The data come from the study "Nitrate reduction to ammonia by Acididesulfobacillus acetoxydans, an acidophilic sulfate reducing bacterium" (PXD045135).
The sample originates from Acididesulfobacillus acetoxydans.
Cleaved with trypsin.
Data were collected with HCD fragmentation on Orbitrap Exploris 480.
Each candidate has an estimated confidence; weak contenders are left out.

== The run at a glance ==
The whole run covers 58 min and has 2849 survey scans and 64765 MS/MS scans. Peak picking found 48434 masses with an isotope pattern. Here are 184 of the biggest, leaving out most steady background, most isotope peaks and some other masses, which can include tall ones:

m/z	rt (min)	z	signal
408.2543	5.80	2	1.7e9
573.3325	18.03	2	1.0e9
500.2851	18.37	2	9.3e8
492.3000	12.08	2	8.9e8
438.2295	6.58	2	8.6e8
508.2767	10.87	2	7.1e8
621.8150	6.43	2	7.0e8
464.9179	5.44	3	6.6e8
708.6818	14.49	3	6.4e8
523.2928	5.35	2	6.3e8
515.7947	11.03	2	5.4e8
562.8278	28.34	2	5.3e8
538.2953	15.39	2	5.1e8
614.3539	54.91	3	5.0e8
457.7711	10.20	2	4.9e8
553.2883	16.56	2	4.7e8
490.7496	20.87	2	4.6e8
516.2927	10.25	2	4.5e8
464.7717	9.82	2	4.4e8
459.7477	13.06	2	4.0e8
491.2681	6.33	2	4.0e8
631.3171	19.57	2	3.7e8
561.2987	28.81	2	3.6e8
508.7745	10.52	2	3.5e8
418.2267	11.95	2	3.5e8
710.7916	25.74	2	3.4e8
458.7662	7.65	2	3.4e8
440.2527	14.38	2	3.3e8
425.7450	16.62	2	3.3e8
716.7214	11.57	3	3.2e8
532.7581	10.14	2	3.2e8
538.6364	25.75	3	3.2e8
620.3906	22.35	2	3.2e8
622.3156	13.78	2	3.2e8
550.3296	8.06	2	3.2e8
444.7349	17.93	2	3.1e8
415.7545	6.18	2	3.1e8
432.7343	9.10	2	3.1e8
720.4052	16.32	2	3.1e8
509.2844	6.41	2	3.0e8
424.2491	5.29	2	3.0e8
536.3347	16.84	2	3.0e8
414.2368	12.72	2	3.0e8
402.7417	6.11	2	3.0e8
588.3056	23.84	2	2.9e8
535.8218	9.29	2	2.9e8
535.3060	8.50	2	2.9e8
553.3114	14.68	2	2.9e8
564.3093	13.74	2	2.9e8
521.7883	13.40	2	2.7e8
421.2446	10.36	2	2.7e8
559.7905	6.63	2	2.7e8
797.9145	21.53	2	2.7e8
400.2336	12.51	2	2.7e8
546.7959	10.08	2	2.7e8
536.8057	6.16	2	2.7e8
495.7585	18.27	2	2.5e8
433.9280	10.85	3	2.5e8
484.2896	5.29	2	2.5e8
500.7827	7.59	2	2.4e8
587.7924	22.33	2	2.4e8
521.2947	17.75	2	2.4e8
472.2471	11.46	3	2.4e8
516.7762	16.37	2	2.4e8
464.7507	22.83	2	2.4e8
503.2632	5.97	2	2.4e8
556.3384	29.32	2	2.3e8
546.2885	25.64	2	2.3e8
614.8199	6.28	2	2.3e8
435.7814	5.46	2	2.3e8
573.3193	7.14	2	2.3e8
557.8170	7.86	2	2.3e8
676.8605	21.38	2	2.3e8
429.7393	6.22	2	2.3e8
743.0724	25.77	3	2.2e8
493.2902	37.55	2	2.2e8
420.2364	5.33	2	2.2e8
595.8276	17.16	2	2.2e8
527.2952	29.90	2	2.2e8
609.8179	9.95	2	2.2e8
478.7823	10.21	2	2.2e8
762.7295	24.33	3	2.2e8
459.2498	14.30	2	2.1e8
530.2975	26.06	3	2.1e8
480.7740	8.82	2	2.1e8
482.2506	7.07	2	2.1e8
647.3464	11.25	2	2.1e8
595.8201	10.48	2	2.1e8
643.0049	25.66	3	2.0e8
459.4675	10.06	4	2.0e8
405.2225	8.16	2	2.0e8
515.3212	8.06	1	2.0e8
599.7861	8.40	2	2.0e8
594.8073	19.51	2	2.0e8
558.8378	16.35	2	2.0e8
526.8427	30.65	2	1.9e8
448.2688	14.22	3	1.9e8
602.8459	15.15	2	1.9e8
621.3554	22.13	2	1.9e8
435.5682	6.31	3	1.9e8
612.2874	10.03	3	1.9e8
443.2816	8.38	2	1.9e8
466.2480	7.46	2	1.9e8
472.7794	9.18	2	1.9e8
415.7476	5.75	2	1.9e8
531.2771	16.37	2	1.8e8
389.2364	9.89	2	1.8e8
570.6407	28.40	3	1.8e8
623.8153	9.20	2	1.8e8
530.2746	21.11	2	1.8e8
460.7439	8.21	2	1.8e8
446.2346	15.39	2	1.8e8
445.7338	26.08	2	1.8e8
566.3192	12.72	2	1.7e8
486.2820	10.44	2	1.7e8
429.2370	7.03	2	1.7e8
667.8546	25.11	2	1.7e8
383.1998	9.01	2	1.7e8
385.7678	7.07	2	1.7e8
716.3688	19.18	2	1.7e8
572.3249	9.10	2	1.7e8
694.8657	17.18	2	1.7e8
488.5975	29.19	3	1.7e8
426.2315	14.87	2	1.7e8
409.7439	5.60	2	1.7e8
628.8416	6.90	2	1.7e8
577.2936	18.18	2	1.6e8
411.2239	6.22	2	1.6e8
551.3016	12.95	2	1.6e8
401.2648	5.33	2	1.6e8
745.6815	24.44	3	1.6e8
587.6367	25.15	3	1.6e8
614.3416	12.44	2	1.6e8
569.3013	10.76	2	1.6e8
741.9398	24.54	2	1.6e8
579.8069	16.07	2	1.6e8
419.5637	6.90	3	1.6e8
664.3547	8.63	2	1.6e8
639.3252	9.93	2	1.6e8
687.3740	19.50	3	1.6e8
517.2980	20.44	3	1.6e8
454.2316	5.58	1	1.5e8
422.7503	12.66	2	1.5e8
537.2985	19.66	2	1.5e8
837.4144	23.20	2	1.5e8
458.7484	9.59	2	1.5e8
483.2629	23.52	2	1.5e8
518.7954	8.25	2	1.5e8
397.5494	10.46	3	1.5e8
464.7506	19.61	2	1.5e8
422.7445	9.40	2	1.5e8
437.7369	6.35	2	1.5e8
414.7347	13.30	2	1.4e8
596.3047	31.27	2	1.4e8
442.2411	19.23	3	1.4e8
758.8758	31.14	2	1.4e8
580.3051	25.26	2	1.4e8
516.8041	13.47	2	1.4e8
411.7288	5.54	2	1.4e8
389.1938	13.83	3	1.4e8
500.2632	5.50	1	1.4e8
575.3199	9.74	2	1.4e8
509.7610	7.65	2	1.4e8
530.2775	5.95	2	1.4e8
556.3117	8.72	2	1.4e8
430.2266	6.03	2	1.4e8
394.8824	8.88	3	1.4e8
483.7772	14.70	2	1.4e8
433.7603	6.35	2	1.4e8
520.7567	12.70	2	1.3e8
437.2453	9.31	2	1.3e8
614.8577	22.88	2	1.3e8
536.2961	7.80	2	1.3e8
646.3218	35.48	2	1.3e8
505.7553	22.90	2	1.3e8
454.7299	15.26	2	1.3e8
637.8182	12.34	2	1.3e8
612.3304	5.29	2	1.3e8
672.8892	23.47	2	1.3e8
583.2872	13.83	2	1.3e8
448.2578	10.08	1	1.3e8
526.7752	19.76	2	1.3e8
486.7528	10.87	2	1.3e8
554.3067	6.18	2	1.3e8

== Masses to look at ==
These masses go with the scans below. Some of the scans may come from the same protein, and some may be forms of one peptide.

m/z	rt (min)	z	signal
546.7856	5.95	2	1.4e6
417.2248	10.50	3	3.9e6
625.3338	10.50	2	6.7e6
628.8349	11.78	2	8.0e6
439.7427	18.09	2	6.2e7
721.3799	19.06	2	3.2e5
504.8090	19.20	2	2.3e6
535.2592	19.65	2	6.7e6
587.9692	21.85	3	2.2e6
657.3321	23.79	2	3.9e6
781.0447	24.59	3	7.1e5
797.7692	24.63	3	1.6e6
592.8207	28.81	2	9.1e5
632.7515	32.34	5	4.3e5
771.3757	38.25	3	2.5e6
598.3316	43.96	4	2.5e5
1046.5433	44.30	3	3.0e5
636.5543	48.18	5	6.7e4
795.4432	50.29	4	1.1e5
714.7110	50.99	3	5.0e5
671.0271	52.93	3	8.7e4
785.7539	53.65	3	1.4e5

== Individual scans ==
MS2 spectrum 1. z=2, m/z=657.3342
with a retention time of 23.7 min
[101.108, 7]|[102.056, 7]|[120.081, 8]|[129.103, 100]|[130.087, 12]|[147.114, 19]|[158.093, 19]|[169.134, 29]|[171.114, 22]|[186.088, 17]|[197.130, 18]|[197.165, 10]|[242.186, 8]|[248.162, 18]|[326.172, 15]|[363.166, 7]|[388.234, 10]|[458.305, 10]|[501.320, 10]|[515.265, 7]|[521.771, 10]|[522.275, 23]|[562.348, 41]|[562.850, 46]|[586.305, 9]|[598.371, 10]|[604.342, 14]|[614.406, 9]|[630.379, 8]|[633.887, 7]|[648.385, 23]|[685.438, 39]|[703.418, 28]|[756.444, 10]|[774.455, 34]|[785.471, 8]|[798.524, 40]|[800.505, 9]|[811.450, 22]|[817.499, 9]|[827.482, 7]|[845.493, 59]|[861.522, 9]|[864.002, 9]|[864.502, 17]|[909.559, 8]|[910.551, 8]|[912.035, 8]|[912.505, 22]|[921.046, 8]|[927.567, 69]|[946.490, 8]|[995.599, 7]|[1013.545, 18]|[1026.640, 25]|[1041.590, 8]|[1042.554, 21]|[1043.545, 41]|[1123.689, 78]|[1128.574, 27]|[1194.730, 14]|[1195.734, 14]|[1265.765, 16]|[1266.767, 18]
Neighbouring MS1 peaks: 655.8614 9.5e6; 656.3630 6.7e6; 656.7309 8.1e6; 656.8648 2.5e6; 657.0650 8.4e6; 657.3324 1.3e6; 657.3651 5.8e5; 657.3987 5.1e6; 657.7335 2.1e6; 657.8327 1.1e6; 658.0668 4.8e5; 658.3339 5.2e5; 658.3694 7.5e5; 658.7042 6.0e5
Proposed peptide: NADTTYFIVNR
P(correct): 0.90
Lower-ranked matches: none close
From: Aminodeoxyfutalosine synthase (mqnE, A0A8S0WGB4)
Interpreted peaks:
1128.57	y9
648.39	y5
811.45	y6
912.51	y7
158.09	a2
1013.55	y8
186.09	b2
501.32	y4
388.23	y3
120.08	immonium F
Probable second peptide in the scan: KIGTFGVAAPVEIARPITK, 3+, precursor 656.73. Ions: y1 147.11, b2 242.19, y2 248.16, y5 614.41, y6 685.44, b7 703.42, b8 774.46, y7 798.52, b9 845.49, y8 927.57, y9 1026.64, y10 1123.69, y11 1194.73, y12 1265.77

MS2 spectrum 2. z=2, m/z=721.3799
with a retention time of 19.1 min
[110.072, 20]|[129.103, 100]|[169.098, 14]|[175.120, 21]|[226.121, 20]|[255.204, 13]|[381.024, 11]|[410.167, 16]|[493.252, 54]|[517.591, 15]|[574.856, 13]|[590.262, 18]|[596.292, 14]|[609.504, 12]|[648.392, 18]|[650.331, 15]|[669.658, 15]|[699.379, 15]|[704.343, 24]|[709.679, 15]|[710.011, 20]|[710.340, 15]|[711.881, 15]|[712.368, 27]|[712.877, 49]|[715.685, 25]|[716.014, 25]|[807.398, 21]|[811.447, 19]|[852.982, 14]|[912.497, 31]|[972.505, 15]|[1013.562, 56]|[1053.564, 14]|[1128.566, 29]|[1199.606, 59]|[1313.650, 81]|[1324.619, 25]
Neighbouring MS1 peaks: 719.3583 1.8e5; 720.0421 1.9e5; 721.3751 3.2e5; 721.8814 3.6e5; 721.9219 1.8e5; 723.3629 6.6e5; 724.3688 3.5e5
Against scan 1, the neutral mass is about 128.09 Da heavier. Shared peaks include scan 1's y5, y6, y7, y8 and y9.
Proposed peptide: KNADTTYFIVNR
P(correct): 0.99
Lower-ranked matches: none close
From: Aminodeoxyfutalosine synthase (mqnE, A0A8S0WGB4)
Interpreted peaks:
1313.65	y11
1199.61	y10
1013.56	y8
912.50	y7
1128.57	y9
712.37	p-H2O(2+)
175.12	y1
226.12	b2-NH3
811.45	y6
648.39	y5

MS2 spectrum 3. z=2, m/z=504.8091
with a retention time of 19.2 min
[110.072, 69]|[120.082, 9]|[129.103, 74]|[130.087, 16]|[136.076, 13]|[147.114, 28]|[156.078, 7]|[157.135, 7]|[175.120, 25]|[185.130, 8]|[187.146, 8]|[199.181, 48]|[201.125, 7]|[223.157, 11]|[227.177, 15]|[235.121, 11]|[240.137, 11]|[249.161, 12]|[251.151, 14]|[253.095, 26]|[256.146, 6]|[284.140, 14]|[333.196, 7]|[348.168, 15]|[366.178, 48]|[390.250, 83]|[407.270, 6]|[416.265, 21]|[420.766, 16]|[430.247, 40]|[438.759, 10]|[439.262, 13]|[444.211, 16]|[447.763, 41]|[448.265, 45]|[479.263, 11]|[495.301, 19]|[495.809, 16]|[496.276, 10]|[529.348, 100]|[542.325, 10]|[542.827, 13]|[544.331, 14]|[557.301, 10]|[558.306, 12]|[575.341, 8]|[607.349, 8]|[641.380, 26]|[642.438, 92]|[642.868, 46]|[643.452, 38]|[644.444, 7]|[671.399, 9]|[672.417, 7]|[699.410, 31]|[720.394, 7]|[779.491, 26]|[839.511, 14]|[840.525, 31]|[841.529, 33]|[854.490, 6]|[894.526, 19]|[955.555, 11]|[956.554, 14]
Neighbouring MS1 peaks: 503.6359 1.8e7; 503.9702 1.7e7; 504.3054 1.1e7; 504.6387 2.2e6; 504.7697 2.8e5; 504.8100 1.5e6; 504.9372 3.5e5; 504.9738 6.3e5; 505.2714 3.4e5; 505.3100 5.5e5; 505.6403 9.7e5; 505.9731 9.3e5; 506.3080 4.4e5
Proposed peptide: IDHLLQLR via the M+1 peak
P(correct): 0.99
Lower-ranked matches: none close
From: Aminodeoxyfutalosine synthase (mqnE, A0A8S0WGB4)
Interpreted peaks:
529.35	y4
642.44	y5
390.25	y6(2+)
110.07	immonium H
366.18	b3
199.18	internal-LL-CO
448.27	y7(2+) M+1
447.76	y7(2+)
253.10	internal-DH
779.49	y6
175.12	y1
416.27	y3
894.53	y7
495.30	p-H2O(2+)
227.18	internal-LL
348.17	b3-H2O
251.15	internal-HL
439.26	y7-H2O(2+) M+1
479.26	b4
240.14	b4(2+)
223.16	internal-HL-CO
438.76	y7-H2O(2+)
201.13	a2

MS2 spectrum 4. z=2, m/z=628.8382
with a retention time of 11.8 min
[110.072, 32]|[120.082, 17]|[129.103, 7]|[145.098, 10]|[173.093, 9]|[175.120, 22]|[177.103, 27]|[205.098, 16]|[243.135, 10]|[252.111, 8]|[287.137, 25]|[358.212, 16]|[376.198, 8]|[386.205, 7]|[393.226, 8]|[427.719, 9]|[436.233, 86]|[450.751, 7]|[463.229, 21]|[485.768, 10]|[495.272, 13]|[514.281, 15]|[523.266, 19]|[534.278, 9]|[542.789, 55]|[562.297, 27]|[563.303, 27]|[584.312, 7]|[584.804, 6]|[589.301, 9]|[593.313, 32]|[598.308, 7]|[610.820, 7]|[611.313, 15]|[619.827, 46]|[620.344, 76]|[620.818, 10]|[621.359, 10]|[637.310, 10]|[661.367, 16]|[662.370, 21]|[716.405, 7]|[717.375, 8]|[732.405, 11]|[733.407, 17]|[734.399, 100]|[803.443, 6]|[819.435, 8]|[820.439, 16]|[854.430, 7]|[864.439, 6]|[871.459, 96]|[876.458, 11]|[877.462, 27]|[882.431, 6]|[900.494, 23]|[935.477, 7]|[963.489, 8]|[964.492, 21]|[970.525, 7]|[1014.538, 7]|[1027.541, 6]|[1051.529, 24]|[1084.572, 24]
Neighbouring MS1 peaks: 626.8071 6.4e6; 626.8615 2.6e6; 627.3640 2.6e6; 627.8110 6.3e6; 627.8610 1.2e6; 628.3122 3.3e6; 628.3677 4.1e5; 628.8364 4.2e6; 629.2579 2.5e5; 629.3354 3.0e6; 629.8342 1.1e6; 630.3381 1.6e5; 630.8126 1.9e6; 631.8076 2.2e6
Proposed peptide: ATGGVHNGGLAFR
P(correct): 0.90
Lower-ranked matches: none close
From: Sulfur carrier protein FdhD (fdhD, A0A8S0W2J8)
Interpreted peaks:
734.40	y7
871.46	y8
436.23	y8(2+)
542.79	y11(2+)
619.83	p-H2O(2+)
110.07	immonium H
593.31	y12(2+)
287.14	b4
1084.57	y11
175.12	y1
523.27	b6
120.08	immonium F
358.21	a5
514.28	y10(2+)
495.27	a6
637.31	b7
145.10	a2
485.77	y9(2+)
427.72	y8-NH3(2+)
173.09	b2
534.28	y11-NH3(2+)
393.23	y3
717.38	y7-NH3
376.20	y3-NH3
252.11	internal-HN
854.43	y8-NH3
386.21	b5
970.53	y9
584.31	y12-H2O(2+)
935.48	b11
1027.54	y10
584.80	y12-NH3(2+)
864.44	b10
Probable second peptide in the scan: IENPSGTAGVVGR, 2+, precursor 628.84. Ions: b2 243.14, y8 716.41, y9 803.44, y10 900.49, y11 1014.54

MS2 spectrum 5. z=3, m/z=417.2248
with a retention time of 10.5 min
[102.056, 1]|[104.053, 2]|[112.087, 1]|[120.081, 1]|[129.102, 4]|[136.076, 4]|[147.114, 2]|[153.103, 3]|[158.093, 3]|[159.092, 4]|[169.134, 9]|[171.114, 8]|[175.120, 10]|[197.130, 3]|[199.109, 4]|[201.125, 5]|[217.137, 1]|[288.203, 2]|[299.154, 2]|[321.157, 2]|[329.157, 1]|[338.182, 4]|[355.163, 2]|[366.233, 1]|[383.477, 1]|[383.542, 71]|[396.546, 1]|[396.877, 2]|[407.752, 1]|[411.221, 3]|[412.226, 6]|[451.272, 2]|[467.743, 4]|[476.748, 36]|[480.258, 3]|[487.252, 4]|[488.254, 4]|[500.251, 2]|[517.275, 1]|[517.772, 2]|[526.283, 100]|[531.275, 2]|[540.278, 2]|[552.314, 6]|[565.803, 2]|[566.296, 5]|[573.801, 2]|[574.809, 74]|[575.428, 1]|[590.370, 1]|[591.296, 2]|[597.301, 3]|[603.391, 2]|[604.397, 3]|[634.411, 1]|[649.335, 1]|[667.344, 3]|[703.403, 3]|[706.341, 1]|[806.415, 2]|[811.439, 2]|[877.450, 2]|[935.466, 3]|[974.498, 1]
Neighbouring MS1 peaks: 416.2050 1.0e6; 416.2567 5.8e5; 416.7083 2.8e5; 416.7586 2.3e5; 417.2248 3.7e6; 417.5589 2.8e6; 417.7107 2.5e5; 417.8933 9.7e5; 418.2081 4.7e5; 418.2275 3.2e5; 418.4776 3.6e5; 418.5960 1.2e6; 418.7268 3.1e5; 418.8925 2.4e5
Proposed peptide: TPVERDTLYR
P(correct): 0.99
Lower-ranked matches: none close
From: Aminodeoxyfutalosine synthase (mqnE, A0A8S0WGB4)
Interpreted peaks:
526.28	y8(2+)
574.81	y9(2+)
383.54	y9(3+)
476.75	y7(2+)
175.12	y1
169.13	internal-PV-CO
171.11	a2
412.23	y6(2+)
552.31	y4
566.30	b5-NH3
199.11	b2
338.18	y2
136.08	immonium Y
467.74	y7-H2O(2+)
197.13	internal-PV
411.22	p-H2O(3+)
667.34	y5
935.47	y7-NH3
597.30	internal-PVERD
158.09	y1-NH3
451.27	y3
500.25	internal-VERD
517.77	y8-NH3(2+)
806.42	y6-NH3
321.16	y2-NH3
565.80	y9-H2O(2+)
112.09	immonium R-NH3
102.06	immonium E
517.28	y8-H2O(2+)
649.34	y5-H2O

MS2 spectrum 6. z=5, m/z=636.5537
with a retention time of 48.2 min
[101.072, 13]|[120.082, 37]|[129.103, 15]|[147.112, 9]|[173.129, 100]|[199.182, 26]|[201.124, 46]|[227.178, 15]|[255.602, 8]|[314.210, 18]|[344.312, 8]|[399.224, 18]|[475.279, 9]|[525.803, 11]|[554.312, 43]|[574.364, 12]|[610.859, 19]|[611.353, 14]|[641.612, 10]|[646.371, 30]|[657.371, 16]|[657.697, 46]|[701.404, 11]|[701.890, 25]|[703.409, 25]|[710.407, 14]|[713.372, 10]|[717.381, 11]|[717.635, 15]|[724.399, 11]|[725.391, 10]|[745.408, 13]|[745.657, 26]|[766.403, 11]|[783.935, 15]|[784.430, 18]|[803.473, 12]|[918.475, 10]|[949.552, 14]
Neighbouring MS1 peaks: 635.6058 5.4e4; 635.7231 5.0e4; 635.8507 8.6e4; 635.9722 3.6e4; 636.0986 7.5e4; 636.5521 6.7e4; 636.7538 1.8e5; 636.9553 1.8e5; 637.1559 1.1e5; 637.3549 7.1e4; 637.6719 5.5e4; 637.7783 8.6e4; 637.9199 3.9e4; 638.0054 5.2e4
Proposed peptide: TVIIGDPKSEKSDELFQALGTFVETLKGR
P(correct): 0.90
Lower-ranked matches: none close
From: Glutamate/leucine/phenylalanine/valine dehydrogenase signature (DEACI_0616, A0A8S0X3C6)
Interpreted peaks:
173.13	a2
201.12	b2
554.31	y10(2+)
120.08	immonium F
646.37	y12(2+)
199.18	internal-II-CO
701.89	y13-NH3(2+)
703.41	y6
610.86	y11(2+)
314.21	b3
399.22	internal-IIGD
784.43	y14(2+) M+1
783.94	y14(2+)
227.18	internal-II
710.41	y13(2+)
949.55	y8
101.07	immonium Q
574.36	y5
701.40	y13-H2O(2+)
525.80	y9(2+)
475.28	y8(2+)

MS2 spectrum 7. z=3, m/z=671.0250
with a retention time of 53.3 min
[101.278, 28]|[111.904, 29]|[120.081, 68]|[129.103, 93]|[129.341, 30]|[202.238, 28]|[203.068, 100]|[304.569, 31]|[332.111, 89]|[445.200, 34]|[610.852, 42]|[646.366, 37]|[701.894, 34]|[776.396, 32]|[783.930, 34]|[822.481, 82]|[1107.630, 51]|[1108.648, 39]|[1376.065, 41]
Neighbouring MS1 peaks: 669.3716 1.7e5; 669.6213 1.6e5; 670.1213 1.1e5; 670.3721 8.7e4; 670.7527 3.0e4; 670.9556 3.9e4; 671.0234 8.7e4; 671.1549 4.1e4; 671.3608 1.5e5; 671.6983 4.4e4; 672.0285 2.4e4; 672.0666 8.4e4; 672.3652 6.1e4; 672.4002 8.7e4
Compared with scan 6, this peptide measures about 1167.68 Da lighter. The peaks in common include that scan's y11(2+), y12(2+) and y14(2+).
Proposed peptide: SDELFQALGTFVETLKGR
P(correct): 0.90
Lower-ranked matches: none close
From: Glutamate/leucine/phenylalanine/valine dehydrogenase signature (DEACI_0616, A0A8S0X3C6)
Interpreted peaks:
203.07	b2
332.11	b3
120.08	immonium F
1107.63	y10
610.85	y11(2+)
646.37	y12(2+)
445.20	b4
783.93	y14(2+)
701.89	y13-NH3(2+)

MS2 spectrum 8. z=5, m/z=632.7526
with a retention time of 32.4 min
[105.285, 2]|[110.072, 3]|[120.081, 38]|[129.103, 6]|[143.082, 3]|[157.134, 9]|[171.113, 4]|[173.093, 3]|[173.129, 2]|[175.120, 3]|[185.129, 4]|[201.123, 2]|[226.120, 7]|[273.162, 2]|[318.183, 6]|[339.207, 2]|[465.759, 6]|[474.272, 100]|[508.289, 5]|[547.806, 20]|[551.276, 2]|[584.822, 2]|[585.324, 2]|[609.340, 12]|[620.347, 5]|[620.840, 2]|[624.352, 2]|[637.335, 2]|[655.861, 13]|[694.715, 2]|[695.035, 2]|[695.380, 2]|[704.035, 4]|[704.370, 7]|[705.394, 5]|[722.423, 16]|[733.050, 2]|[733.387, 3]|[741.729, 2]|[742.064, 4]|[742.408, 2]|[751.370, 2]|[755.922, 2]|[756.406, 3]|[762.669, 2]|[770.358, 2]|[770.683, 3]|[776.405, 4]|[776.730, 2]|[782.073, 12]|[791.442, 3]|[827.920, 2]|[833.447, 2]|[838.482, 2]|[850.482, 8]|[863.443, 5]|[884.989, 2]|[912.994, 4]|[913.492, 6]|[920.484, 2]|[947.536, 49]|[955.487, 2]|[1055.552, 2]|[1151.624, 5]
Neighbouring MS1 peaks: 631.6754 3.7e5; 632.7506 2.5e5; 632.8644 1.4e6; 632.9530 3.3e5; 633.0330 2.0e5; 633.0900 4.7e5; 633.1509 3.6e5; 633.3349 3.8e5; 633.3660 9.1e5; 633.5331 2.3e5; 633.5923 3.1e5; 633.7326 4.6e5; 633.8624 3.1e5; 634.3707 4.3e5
Proposed peptide: LAKPQASAAVISLADAHAYAAHLQTQPLFR
P(correct): 0.60
Lower-ranked matches: none close
From: Sulfur carrier protein FdhD (fdhD, A0A8S0W2J8), if the peptide is right
Interpreted peaks:
120.08	immonium F
157.13	a2
704.37	y19(3+) M+1
742.06	y20(3+) M+1
704.04	y19(3+)
185.13	b2
175.12	y1
110.07	immonium H
741.73	y20(3+)
955.49	y17(2+)
838.48	b9
637.34	y17(3+)
1055.55	y19(2+)
Probable second peptide in the scan: LGFPQLTYGIR, 2+, precursor 632.86. Ions: b2 171.11, b3 318.18, y4 508.29, y5 609.34, y6 722.42, y7 850.48, y8 947.54, y10 1151.62

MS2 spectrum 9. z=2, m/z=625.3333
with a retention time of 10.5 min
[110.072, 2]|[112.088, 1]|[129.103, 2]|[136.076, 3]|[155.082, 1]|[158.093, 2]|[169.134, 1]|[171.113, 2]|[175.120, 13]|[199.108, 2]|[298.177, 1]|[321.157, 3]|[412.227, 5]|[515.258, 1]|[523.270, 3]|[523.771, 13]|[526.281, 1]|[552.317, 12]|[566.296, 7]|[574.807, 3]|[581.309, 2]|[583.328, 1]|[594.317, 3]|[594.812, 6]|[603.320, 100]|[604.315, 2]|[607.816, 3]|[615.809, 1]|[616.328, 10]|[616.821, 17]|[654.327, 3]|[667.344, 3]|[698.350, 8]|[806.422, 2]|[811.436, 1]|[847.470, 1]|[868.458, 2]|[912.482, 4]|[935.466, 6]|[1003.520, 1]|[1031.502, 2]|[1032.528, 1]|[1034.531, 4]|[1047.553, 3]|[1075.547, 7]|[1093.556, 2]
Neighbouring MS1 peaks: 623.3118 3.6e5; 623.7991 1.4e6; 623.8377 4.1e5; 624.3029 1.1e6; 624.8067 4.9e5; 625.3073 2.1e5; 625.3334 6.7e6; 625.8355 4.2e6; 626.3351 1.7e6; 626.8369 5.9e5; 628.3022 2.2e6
The same neutral mass as scan 5, at another charge and at about the same time. Recurring here: that scan's b2, y1, y4, y5, y6(2+), y8(2+) and y9(2+).
Proposed peptide: TPVERDTLYR
P(correct): 0.99
Lower-ranked matches: none close
From: Aminodeoxyfutalosine synthase (mqnE, A0A8S0WGB4)
Interpreted peaks:
616.82	p-NH3(2+)
175.12	y1
552.32	y4
616.33	p-H2O(2+)
698.35	b6
566.30	b5-NH3
1075.55	b9
935.47	y7-NH3
412.23	y6(2+)
1034.53	y8-NH3
912.48	b8
136.08	immonium Y
321.16	y2-NH3
574.81	y9(2+)
667.34	y5
1047.55	a9
171.11	a2
199.11	b2
806.42	y6-NH3
158.09	y1-NH3
112.09	immonium R-NH3
298.18	b3
583.33	b5
526.28	y8(2+)

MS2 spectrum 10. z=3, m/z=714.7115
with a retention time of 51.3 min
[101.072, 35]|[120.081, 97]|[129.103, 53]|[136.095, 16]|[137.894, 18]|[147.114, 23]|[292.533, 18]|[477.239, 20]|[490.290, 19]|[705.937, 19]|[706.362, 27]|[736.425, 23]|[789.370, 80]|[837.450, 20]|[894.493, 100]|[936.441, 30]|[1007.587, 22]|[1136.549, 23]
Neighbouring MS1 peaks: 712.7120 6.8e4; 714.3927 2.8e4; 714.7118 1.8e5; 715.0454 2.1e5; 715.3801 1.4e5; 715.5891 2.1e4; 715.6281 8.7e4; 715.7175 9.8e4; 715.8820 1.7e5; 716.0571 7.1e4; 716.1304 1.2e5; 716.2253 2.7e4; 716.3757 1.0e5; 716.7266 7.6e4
Proposed peptide: SEKSDELFQALGTFVETLK
P(correct): 0.90
Lower-ranked matches: none close
From: Glutamate/leucine/phenylalanine/valine dehydrogenase signature (DEACI_0616, A0A8S0X3C6)
Interpreted peaks:
894.49	y8
120.08	immonium F
789.37	b7
129.10	y1-H2O
101.07	immonium Q
936.44	b8
736.43	y6
147.11	y1
1007.59	y9
477.24	internal-TFVE
490.29	y4

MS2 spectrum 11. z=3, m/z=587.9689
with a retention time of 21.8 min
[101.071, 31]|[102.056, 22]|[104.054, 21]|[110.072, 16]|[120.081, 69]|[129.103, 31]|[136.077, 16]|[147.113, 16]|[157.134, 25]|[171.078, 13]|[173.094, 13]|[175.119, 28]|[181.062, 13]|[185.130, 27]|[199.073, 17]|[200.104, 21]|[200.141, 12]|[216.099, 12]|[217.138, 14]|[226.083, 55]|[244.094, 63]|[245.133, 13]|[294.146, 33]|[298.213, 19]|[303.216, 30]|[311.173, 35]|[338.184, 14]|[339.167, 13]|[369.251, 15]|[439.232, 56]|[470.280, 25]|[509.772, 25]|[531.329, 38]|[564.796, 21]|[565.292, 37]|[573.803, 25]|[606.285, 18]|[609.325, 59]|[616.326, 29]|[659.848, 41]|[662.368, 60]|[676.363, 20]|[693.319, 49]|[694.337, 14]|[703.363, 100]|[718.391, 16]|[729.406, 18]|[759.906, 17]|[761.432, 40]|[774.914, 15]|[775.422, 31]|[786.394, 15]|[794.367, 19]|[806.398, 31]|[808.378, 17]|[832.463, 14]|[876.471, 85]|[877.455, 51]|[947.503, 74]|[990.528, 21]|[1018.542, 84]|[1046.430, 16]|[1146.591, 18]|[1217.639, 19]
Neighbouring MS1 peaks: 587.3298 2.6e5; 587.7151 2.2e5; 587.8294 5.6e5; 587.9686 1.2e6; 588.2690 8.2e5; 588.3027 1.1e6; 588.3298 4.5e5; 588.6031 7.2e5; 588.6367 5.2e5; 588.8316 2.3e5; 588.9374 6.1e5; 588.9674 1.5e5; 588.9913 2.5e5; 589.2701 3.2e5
Proposed peptide: ENISTAQAADVMLDRK
P(correct): 0.99
Lower-ranked matches: none close
From: Glutamate/leucine/phenylalanine/valine dehydrogenase signature (DEACI_0616, A0A8S0X3C6)
Interpreted peaks:
703.36	y13(2+)
876.47	y7
1018.54	y9
947.50	y8
244.09	b2
662.37	y5
609.33	y11(2+)
226.08	b2-H2O
659.85	y12(2+)
761.43	y6
531.33	y4
565.29	y10-NH3(2+)
101.07	immonium Q
129.10	y1-H2O
303.22	y2
509.77	y9(2+)
573.80	y10(2+)
102.06	a1
104.05	immonium M
564.80	y10-H2O(2+)
200.10	internal-AQ
1217.64	y11
1146.59	y10
759.91	y14(2+)
147.11	y1
217.14	internal-ML-CO
173.09	internal-TA
245.13	internal-ML
339.17	b3-H2O
216.10	a2

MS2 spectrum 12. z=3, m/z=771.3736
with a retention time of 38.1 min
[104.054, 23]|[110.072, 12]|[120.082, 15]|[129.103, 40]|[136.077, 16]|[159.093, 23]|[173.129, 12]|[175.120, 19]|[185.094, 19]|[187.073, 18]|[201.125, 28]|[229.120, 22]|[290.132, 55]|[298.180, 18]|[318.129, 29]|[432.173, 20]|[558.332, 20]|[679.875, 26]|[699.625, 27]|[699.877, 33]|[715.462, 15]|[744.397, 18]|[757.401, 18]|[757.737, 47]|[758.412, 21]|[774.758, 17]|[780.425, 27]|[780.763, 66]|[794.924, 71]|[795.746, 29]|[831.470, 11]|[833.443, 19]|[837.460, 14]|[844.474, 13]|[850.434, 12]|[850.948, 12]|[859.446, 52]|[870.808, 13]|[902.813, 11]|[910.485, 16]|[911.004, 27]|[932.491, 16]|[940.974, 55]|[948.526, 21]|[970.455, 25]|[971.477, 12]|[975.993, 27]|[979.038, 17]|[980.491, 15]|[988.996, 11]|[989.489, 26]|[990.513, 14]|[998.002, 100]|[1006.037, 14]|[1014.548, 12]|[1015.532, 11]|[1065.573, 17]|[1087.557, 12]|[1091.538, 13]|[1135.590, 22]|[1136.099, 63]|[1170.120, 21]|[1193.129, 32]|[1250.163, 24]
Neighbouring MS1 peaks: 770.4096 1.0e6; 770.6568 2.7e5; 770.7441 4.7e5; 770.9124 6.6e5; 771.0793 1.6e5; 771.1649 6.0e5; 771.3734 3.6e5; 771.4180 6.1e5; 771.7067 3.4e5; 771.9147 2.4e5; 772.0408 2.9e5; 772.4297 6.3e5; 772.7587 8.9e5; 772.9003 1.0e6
Proposed peptide: MWNYETEQDALTDALRLSR
P(correct): 0.99
Lower-ranked matches: none close
From: Glutamate/leucine/phenylalanine/valine dehydrogenase signature (DEACI_0616, A0A8S0X3C6)
Interpreted peaks:
998.00	y17(2+)
794.92	y14(2+)
940.97	y16(2+)
290.13	a2
859.45	y15(2+)
318.13	b2
679.88	y12(2+)
989.49	y17-NH3(2+)
159.09	immonium W
104.05	immonium M
558.33	y10(2+)
432.17	b3
175.12	y1
744.40	y13(2+)
136.08	immonium Y
715.46	y6
850.43	y15-H2O(2+)
989.00	y17-H2O(2+)

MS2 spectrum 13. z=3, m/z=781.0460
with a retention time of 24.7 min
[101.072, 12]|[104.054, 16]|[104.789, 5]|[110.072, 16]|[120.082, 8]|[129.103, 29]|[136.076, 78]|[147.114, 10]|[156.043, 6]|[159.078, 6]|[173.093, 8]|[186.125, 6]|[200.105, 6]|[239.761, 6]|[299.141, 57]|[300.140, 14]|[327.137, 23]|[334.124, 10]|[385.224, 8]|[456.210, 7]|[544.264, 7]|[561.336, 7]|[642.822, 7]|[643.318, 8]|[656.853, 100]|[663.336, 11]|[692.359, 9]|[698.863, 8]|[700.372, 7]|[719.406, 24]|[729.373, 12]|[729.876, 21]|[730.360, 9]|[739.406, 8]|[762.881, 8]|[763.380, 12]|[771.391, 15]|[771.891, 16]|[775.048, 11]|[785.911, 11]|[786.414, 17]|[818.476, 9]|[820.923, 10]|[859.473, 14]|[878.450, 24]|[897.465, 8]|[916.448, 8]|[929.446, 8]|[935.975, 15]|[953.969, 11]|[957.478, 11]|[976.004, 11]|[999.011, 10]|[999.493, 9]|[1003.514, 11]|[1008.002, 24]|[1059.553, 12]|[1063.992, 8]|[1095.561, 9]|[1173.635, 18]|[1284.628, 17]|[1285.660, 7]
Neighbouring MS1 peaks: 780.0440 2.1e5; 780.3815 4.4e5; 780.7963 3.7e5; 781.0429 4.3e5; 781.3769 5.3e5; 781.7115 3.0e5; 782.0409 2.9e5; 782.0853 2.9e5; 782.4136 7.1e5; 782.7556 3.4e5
Proposed peptide: YYTGTDVGTVGM(ox)DFVSAGKQTK
P(correct): 0.90
Lower-ranked matches: none close
From: Glutamate/leucine/phenylalanine/valine dehydrogenase signature (DEACI_0616, A0A8S0X3C6)
Interpreted peaks:
136.08	immonium Y
299.14	a2
129.10	y1-H2O
719.41	y7
878.45	y17(2+)
1008.00	y20(2+)
327.14	b2
1284.63	y12
771.89	y15(2+) M+1
104.05	immonium M
771.39	y15(2+)
101.07	immonium Q
763.38	y15-NH3(2+) M+1
957.48	y19(2+)
976.00	y20-CH4SO(2+)
775.05	p-H2O(3+)
820.92	y16(2+)
147.11	y1
999.01	y20-H2O(2+)
999.49	y20-NH3(2+)
692.36	y13(2+)
818.48	y8
762.88	y15-NH3(2+)
120.08	immonium F
643.32	y12(2+) M+1
385.22	internal-AGKQ
642.82	y12(2+)
561.34	y5

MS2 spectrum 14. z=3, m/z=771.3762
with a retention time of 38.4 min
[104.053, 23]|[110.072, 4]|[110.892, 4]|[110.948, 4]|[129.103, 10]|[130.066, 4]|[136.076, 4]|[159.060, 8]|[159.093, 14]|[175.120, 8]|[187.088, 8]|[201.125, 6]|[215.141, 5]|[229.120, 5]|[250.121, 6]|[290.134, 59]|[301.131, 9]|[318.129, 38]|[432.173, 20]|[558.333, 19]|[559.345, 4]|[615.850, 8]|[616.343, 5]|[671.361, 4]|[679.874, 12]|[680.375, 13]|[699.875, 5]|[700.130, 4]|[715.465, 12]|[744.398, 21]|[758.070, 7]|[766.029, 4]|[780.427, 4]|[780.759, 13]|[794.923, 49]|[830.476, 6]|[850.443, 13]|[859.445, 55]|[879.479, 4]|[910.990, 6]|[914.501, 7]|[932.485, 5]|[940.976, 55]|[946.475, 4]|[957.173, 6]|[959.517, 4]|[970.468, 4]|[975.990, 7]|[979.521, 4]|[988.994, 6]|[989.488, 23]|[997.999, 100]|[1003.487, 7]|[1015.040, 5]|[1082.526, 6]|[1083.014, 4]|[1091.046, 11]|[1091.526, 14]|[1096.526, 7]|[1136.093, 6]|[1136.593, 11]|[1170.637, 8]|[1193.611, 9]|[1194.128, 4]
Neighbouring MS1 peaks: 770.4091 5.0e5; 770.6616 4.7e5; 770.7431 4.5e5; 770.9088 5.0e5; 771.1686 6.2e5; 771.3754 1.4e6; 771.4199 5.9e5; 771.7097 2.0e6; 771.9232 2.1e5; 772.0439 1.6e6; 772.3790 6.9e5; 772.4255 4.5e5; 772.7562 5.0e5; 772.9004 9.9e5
Same precursor as scan 12 and at about the same time. Recurring here: that scan's y6, y10(2+), y12(2+), y13(2+), y14(2+), y15(2+), y16(2+) and y17(2+).
Proposed peptide: MWNYETEQDALTDALRLSR
P(correct): 0.99
Lower-ranked matches: none close
From: Glutamate/leucine/phenylalanine/valine dehydrogenase signature (DEACI_0616, A0A8S0X3C6)
Interpreted peaks:
998.00	y17(2+)
290.13	a2
940.98	y16(2+)
859.45	y15(2+)
794.92	y14(2+)
318.13	b2
104.05	immonium M
989.49	y17-NH3(2+)
744.40	y13(2+)
432.17	b3
558.33	y10(2+)
159.09	immonium W
850.44	y15-H2O(2+)
680.38	y12(2+) M+1
679.87	y12(2+)
715.47	y6
1091.05	y18(2+)
301.13	internal-WN
615.85	y11(2+)
175.12	y1
1082.53	y18-NH3(2+)
201.13	internal-LS
988.99	y17-H2O(2+)
215.14	internal-LT
671.36	y12-NH3(2+)
136.08	immonium Y

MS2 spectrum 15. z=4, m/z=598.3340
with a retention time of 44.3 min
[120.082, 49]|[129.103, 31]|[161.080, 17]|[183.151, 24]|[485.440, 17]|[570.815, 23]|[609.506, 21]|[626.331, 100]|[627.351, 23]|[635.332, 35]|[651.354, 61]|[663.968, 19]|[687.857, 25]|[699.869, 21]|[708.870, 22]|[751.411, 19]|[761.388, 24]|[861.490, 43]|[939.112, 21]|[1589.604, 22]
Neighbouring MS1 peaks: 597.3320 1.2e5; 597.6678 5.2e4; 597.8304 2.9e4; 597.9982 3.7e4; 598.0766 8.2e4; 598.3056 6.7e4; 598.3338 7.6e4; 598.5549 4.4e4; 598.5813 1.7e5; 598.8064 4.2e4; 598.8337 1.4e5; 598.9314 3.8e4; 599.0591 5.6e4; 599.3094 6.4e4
Proposed peptide: KLQDQTHGFLTFIPLPFYPK
P(correct): 0.60
Lower-ranked matches: none close
From: Aminodeoxyfutalosine synthase (mqnE, A0A8S0WGB4), if the peptide is right
Interpreted peaks:
626.33	b11-H2O(2+)
651.35	y5
120.08	immonium F
861.49	y7
635.33	b11(2+)
129.10	y1-H2O
708.87	b12(2+)
699.87	b12-H2O(2+)

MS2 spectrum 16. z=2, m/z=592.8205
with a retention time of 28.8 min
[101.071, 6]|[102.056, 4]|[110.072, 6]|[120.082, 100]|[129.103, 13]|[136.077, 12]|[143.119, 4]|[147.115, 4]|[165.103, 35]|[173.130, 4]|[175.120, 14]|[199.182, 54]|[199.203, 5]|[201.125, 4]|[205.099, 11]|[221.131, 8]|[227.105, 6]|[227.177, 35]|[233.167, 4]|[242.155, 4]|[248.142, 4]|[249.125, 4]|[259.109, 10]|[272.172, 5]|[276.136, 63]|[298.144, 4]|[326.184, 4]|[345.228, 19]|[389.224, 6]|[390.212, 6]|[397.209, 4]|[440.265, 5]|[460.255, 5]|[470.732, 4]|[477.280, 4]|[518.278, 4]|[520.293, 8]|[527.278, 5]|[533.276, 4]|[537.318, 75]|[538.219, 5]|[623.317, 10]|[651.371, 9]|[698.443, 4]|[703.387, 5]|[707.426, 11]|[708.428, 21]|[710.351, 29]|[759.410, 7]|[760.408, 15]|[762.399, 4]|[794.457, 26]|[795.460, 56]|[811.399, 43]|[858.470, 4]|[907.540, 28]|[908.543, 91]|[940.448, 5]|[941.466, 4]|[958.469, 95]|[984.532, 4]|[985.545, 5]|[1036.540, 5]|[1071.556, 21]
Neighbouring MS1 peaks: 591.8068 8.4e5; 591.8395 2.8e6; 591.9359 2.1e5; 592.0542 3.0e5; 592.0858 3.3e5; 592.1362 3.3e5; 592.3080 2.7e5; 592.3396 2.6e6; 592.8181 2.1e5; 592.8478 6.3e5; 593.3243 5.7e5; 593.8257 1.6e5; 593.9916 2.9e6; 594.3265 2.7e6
Proposed peptide: ILFTSYDIGR
P(correct): 0.99
Lower-ranked matches: none close
From: Sulfur carrier protein FdhD (fdhD, A0A8S0W2J8)
Interpreted peaks:
120.08	immonium F
958.47	y8
199.18	a2
811.40	y7
227.18	b2
710.35	y6
1071.56	y9
345.23	y3
175.12	y1
136.08	immonium Y
623.32	y5
221.13	internal-FT-CO
460.26	y4
527.28	y9-H2O(2+)
470.73	y8-H2O(2+)
249.13	internal-FT
Probable second peptide in the scan: FQLSGIPPAPR, 2+, precursor 591.84. Ions: y2 272.17, b2 276.14, b3 389.22, y4 440.27, b5 533.28, y5 537.32, y7 707.43, y8 794.46, y9 907.54

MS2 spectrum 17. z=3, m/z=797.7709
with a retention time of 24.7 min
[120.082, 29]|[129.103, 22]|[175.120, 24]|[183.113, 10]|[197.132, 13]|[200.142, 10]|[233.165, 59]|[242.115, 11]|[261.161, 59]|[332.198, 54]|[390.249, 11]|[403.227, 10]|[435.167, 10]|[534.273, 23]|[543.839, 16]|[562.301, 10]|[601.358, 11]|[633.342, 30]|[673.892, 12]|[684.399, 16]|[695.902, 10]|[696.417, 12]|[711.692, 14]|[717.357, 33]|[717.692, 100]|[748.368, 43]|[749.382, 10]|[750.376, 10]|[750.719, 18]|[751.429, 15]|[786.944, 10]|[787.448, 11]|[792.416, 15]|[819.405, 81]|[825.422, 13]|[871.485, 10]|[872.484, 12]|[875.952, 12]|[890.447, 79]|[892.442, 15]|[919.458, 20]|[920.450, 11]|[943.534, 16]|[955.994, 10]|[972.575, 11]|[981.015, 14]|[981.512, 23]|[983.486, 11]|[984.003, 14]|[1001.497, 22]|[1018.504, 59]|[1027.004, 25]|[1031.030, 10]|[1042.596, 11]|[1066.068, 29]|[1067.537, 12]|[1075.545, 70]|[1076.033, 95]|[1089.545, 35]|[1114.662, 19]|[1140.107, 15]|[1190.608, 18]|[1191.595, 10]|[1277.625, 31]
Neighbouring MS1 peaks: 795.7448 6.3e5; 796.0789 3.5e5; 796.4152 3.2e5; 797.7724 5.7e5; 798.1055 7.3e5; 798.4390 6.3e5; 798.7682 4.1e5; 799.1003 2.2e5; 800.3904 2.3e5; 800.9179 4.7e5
Proposed peptide: IFAVAKKENISTAQAADVMLDR
P(correct): 0.99
Lower-ranked matches: none close
From: Glutamate/leucine/phenylalanine/valine dehydrogenase signature (DEACI_0616, A0A8S0X3C6)
Interpreted peaks:
819.41	y7
890.45	y8
1018.50	y9
233.17	a2
261.16	b2
332.20	b3
748.37	y6
1089.55	y10
1277.63	y12
633.34	y5
1066.07	y20(2+)
120.08	immonium F
175.12	y1
534.27	y4
981.51	y18(2+) M+1
1114.66	b10
751.43	b14(2+)
981.02	y18(2+)
787.45	b15(2+) M+1
601.36	b11(2+)
200.14	internal-AK
403.23	y3
786.94	b15(2+)

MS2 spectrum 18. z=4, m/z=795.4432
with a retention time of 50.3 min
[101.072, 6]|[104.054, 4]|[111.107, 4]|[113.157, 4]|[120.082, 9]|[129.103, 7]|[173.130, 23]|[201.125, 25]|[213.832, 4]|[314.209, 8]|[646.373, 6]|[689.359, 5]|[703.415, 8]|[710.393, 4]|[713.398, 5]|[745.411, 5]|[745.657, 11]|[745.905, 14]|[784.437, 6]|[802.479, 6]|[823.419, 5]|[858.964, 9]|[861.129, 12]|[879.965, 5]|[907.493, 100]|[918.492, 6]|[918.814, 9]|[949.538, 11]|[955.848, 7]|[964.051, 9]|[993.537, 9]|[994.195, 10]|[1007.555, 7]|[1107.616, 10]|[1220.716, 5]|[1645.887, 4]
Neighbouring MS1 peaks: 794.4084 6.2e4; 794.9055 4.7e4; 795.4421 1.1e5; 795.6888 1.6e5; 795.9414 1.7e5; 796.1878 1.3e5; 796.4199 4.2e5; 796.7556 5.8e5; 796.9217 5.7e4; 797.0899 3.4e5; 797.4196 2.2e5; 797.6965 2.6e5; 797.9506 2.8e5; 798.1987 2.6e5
Same neutral mass as scan 6, at another charge, but 2 min later. Shared peaks include scan 6's b2, b3, y6, y8, y12(2+) and y13(2+).
Proposed peptide: TVIIGDPKSEKSDELFQALGTFVETLKGR
P(correct): 0.90
Lower-ranked matches: none close
From: Glutamate/leucine/phenylalanine/valine dehydrogenase signature (DEACI_0616, A0A8S0X3C6)
Interpreted peaks:
201.13	b2
173.13	a2
949.54	y8
1107.62	y10
120.08	immonium F
993.54	y27(3+)
314.21	b3
703.42	y6
955.85	y26(3+)
646.37	y12(2+)
802.48	y7
101.07	immonium Q
1220.72	y11
710.39	y13(2+)

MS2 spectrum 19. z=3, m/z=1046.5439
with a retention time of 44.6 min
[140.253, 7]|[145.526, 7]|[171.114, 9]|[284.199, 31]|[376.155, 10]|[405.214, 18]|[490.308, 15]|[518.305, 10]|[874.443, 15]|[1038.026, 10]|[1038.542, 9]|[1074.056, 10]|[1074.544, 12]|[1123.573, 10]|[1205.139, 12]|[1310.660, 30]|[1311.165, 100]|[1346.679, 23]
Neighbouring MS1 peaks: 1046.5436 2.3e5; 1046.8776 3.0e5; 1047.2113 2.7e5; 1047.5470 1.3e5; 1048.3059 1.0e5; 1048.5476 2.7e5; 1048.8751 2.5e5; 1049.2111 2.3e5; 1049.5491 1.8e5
Proposed peptide: GILYAPDYVANAGGLIQVADELQGYNKER
P(correct): 0.60
Lower-ranked matches: none close
From: Glutamate/leucine/phenylalanine/valine dehydrogenase signature (DEACI_0616, A0A8S0X3C6), if the peptide is right
Interpreted peaks:
284.20	b3
1310.66	y24(2+)
490.31	a5
1038.03	y19(2+)
376.16	internal-PDY
518.31	b5
171.11	b2

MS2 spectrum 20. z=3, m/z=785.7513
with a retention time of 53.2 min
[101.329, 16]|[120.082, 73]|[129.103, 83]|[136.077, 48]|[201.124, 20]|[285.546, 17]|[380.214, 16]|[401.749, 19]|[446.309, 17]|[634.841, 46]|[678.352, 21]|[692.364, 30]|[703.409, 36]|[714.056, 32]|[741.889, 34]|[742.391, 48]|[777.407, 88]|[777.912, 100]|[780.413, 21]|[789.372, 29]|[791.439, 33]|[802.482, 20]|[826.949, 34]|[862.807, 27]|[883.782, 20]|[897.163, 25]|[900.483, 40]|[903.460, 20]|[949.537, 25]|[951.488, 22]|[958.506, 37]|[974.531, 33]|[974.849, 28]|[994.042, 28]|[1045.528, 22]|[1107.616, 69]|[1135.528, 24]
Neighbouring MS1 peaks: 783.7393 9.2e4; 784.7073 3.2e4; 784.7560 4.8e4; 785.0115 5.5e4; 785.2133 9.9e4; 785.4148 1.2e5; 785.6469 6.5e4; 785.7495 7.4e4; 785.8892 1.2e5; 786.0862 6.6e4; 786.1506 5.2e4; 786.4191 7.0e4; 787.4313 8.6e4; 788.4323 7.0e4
Against scan 10, the neutral mass is about 213.12 Da heavier. Shared peaks include that scan's b7. Shifted by that mass: scan 10's y4 to 703.41 (y6 here), y6 to 949.54 (y8 here), y8 to 1107.62 (y10 here).
Proposed peptide: SEKSDELFQALGTFVETLKGR
P(correct): 0.90
Lower-ranked matches: none close
From: Glutamate/leucine/phenylalanine/valine dehydrogenase signature (DEACI_0616, A0A8S0X3C6)
Interpreted peaks:
120.08	immonium F
1107.62	y10
703.41	y6
789.37	b7
949.54	y8
1135.53	b10
802.48	y7
401.75	y7(2+)

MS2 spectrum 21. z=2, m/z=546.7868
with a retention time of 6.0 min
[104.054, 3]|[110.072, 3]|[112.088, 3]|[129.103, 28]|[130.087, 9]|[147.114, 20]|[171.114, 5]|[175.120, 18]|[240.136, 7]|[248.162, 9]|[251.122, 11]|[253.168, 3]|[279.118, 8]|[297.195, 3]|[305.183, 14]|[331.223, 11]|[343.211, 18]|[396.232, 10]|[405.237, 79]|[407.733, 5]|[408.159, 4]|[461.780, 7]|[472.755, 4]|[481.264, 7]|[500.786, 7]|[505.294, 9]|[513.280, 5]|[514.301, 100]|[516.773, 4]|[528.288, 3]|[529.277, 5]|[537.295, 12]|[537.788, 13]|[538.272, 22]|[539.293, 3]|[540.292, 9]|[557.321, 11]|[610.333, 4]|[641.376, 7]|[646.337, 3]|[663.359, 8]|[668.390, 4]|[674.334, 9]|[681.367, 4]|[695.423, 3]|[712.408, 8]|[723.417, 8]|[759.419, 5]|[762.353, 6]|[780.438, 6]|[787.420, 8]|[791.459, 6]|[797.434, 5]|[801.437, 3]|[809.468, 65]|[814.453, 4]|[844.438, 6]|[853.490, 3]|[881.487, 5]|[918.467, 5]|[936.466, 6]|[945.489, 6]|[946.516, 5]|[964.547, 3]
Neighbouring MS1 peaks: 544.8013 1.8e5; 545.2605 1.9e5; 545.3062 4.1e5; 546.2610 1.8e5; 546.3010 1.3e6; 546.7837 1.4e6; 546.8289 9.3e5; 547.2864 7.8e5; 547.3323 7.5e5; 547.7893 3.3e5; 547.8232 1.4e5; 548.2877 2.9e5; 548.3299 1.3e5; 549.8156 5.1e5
Proposed peptide: MFEKPERR
P(correct): 0.99
Lower-ranked matches: none close
From: Stage III sporulation protein AG (DEACI_2498, A0A8S0WPS5)
Interpreted peaks:
538.27	p-NH3(2+)
343.21	y5(2+)
175.12	y1
537.79	p-H2O(2+)
251.12	a2
557.32	y4
331.22	y2
540.29	y4-NH3
279.12	b2
481.26	y7(2+)
762.35	b6
407.73	y6(2+)
918.47	b7
797.43	y6-NH3
472.76	y7-NH3(2+)
408.16	b3
668.39	y5-NH3
814.45	y6
104.05	immonium M
112.09	immonium R-NH3

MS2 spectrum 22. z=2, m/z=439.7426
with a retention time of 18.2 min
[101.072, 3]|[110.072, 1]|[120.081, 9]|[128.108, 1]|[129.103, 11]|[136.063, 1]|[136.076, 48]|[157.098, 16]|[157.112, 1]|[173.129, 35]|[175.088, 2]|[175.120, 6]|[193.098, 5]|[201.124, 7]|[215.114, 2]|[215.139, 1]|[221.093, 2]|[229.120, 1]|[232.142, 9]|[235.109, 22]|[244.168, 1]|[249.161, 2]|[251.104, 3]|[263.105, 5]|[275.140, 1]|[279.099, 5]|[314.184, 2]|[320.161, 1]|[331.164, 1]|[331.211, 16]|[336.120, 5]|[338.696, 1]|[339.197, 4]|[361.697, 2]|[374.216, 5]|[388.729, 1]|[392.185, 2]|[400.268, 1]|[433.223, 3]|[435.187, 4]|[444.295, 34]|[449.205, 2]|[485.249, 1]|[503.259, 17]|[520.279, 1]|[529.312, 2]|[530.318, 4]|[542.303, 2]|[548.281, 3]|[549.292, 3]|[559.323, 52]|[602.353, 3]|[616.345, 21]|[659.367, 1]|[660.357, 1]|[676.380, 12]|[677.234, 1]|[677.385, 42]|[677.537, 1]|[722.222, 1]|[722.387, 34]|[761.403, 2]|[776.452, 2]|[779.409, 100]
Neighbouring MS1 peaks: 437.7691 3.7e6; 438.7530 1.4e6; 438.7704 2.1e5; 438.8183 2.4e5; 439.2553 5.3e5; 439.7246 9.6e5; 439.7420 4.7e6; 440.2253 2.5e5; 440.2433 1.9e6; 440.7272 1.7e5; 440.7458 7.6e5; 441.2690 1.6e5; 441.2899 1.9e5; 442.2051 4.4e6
Proposed peptide: VGYDLVGR
P(correct): 0.99
Lower-ranked matches: none close
From: Glutamate/leucine/phenylalanine/valine dehydrogenase signature (DEACI_0616, A0A8S0X3C6)
Interpreted peaks:
779.41	y7
559.32	y5
136.08	immonium Y
722.39	y6
444.30	y4
331.21	y3
157.10	b2
129.10	a2
232.14	y2
201.12	internal-DL-CO
175.12	y1
336.12	internal-GYD
193.10	internal-GY-CO
279.10	internal-YD
435.19	b4
251.10	internal-YD-CO
449.21	internal-GYDL
215.11	y2-NH3
314.18	y3-NH3
221.09	internal-GY
392.19	internal-YDL
761.40	y7-H2O
361.70	y6(2+)
320.16	b3
229.12	internal-DL

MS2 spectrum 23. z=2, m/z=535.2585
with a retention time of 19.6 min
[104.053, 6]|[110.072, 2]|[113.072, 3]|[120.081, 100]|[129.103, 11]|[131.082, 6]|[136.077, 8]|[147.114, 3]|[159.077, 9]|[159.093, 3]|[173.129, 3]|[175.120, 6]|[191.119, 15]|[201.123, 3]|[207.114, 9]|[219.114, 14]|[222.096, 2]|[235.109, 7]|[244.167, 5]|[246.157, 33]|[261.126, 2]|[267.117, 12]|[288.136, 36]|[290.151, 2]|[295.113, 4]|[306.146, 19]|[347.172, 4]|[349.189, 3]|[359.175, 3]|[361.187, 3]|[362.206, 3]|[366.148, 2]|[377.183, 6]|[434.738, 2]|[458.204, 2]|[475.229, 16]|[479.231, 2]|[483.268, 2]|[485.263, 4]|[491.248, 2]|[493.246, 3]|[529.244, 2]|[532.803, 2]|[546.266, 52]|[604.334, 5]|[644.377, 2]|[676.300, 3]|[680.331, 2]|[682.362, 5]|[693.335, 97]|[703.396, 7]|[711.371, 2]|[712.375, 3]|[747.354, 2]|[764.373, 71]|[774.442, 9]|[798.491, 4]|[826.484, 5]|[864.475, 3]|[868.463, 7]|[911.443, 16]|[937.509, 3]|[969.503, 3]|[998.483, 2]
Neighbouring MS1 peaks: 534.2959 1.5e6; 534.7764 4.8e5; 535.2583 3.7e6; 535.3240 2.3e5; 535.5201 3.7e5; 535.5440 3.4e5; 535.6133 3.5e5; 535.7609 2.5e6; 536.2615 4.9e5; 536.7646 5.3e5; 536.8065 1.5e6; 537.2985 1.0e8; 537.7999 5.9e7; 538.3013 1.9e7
Proposed peptide: ASFAFANDAR
P(correct): 0.99
Lower-ranked matches: none close
From: Sulfur carrier protein FdhD (fdhD, A0A8S0W2J8)
Interpreted peaks:
120.08	immonium F
693.34	y6
764.37	y7
546.27	y5
288.14	b3-H2O
246.16	y2
306.15	b3
475.23	y4
911.44	y8
191.12	internal-FA-CO
219.11	internal-FA
207.11	internal-SF-CO
159.08	b2
235.11	internal-SF
131.08	a2
175.12	y1
377.18	b4
347.17	y6(2+)
349.19	a4
359.18	b4-H2O
361.19	y3
529.24	y5-NH3
998.48	y9
458.20	y4-NH3
290.15	internal-AFA
Probable second peptide in the scan: MYAVIETGGK, 2+, precursor 534.77. Ions: y1 147.11, b2 295.11, y4 362.21, b3 366.15, y5 491.25, y6 604.33, y8 774.44, y9 937.51

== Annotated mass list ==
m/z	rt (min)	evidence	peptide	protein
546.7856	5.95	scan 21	MFEKPERR	Stage III sporulation protein AG (A0A8S0WPS5)
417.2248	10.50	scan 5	TPVERDTLYR	mqnE
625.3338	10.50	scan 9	TPVERDTLYR	mqnE
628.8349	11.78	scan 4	ATGGVHNGGLAFR	fdhD
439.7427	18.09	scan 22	VGYDLVGR	Glutamate/leucine/phenylalanine/valine dehydrogenase signature (A0A8S0X3C6)
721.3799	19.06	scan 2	KNADTTYFIVNR	mqnE
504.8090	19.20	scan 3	IDHLLQLR via the M+1 peak	mqnE
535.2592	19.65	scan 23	ASFAFANDAR	fdhD
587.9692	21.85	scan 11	ENISTAQAADVMLDRK	Glutamate/leucine/phenylalanine/valine dehydrogenase signature (A0A8S0X3C6)
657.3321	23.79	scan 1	NADTTYFIVNR	mqnE
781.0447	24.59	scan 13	YYTGTDVGTVGM(ox)DFVSAGKQTK	Glutamate/leucine/phenylalanine/valine dehydrogenase signature (A0A8S0X3C6)
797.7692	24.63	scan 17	IFAVAKKENISTAQAADVMLDR	Glutamate/leucine/phenylalanine/valine dehydrogenase signature (A0A8S0X3C6)
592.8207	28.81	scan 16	ILFTSYDIGR	fdhD
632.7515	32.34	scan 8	LAKPQASAAVISLADAHAYAAHLQTQPLFR (uncertain)	fdhD, if the peptide is right
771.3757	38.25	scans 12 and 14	MWNYETEQDALTDALRLSR	Glutamate/leucine/phenylalanine/valine dehydrogenase signature (A0A8S0X3C6)
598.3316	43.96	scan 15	KLQDQTHGFLTFIPLPFYPK (uncertain)	mqnE, if the peptide is right
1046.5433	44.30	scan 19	GILYAPDYVANAGGLIQVADELQGYNKER (uncertain)	Glutamate/leucine/phenylalanine/valine dehydrogenase signature (A0A8S0X3C6), if the peptide is right
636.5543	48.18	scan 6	TVIIGDPKSEKSDELFQALGTFVETLKGR	Glutamate/leucine/phenylalanine/valine dehydrogenase signature (A0A8S0X3C6)
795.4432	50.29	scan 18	TVIIGDPKSEKSDELFQALGTFVETLKGR	Glutamate/leucine/phenylalanine/valine dehydrogenase signature (A0A8S0X3C6)
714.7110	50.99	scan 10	SEKSDELFQALGTFVETLK	Glutamate/leucine/phenylalanine/valine dehydrogenase signature (A0A8S0X3C6)
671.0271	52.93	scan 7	SDELFQALGTFVETLKGR	Glutamate/leucine/phenylalanine/valine dehydrogenase signature (A0A8S0X3C6)
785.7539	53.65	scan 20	SEKSDELFQALGTFVETLKGR	Glutamate/leucine/phenylalanine/valine dehydrogenase signature (A0A8S0X3C6)

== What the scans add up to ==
- Scans 1, 2, 3, 5 and 9: 4 peptides of Aminodeoxyfutalosine synthase (mqnE, A0A8S0WGB4). These scans cover residues 51-62, 232-239 and 353-362 of its 373 residues. Scan 15 may belong here too.
- Scans 4, 16 and 23: 3 peptides of Sulfur carrier protein FdhD (fdhD, A0A8S0W2J8). These scans cover residues 109-118, 149-161 and 164-173 of its 262 residues. Scan 8 may belong here too.
- Scans 6, 7, 10, 11, 12, 13, 14, 17, 18, 20 and 22: 9 peptides of Glutamate/leucine/phenylalanine/valine dehydrogenase signature (DEACI_0616, A0A8S0X3C6). These scans cover residues 53-71, 89-139, 192-199 and 329-351 of its 364 residues. Scan 19 may belong here too.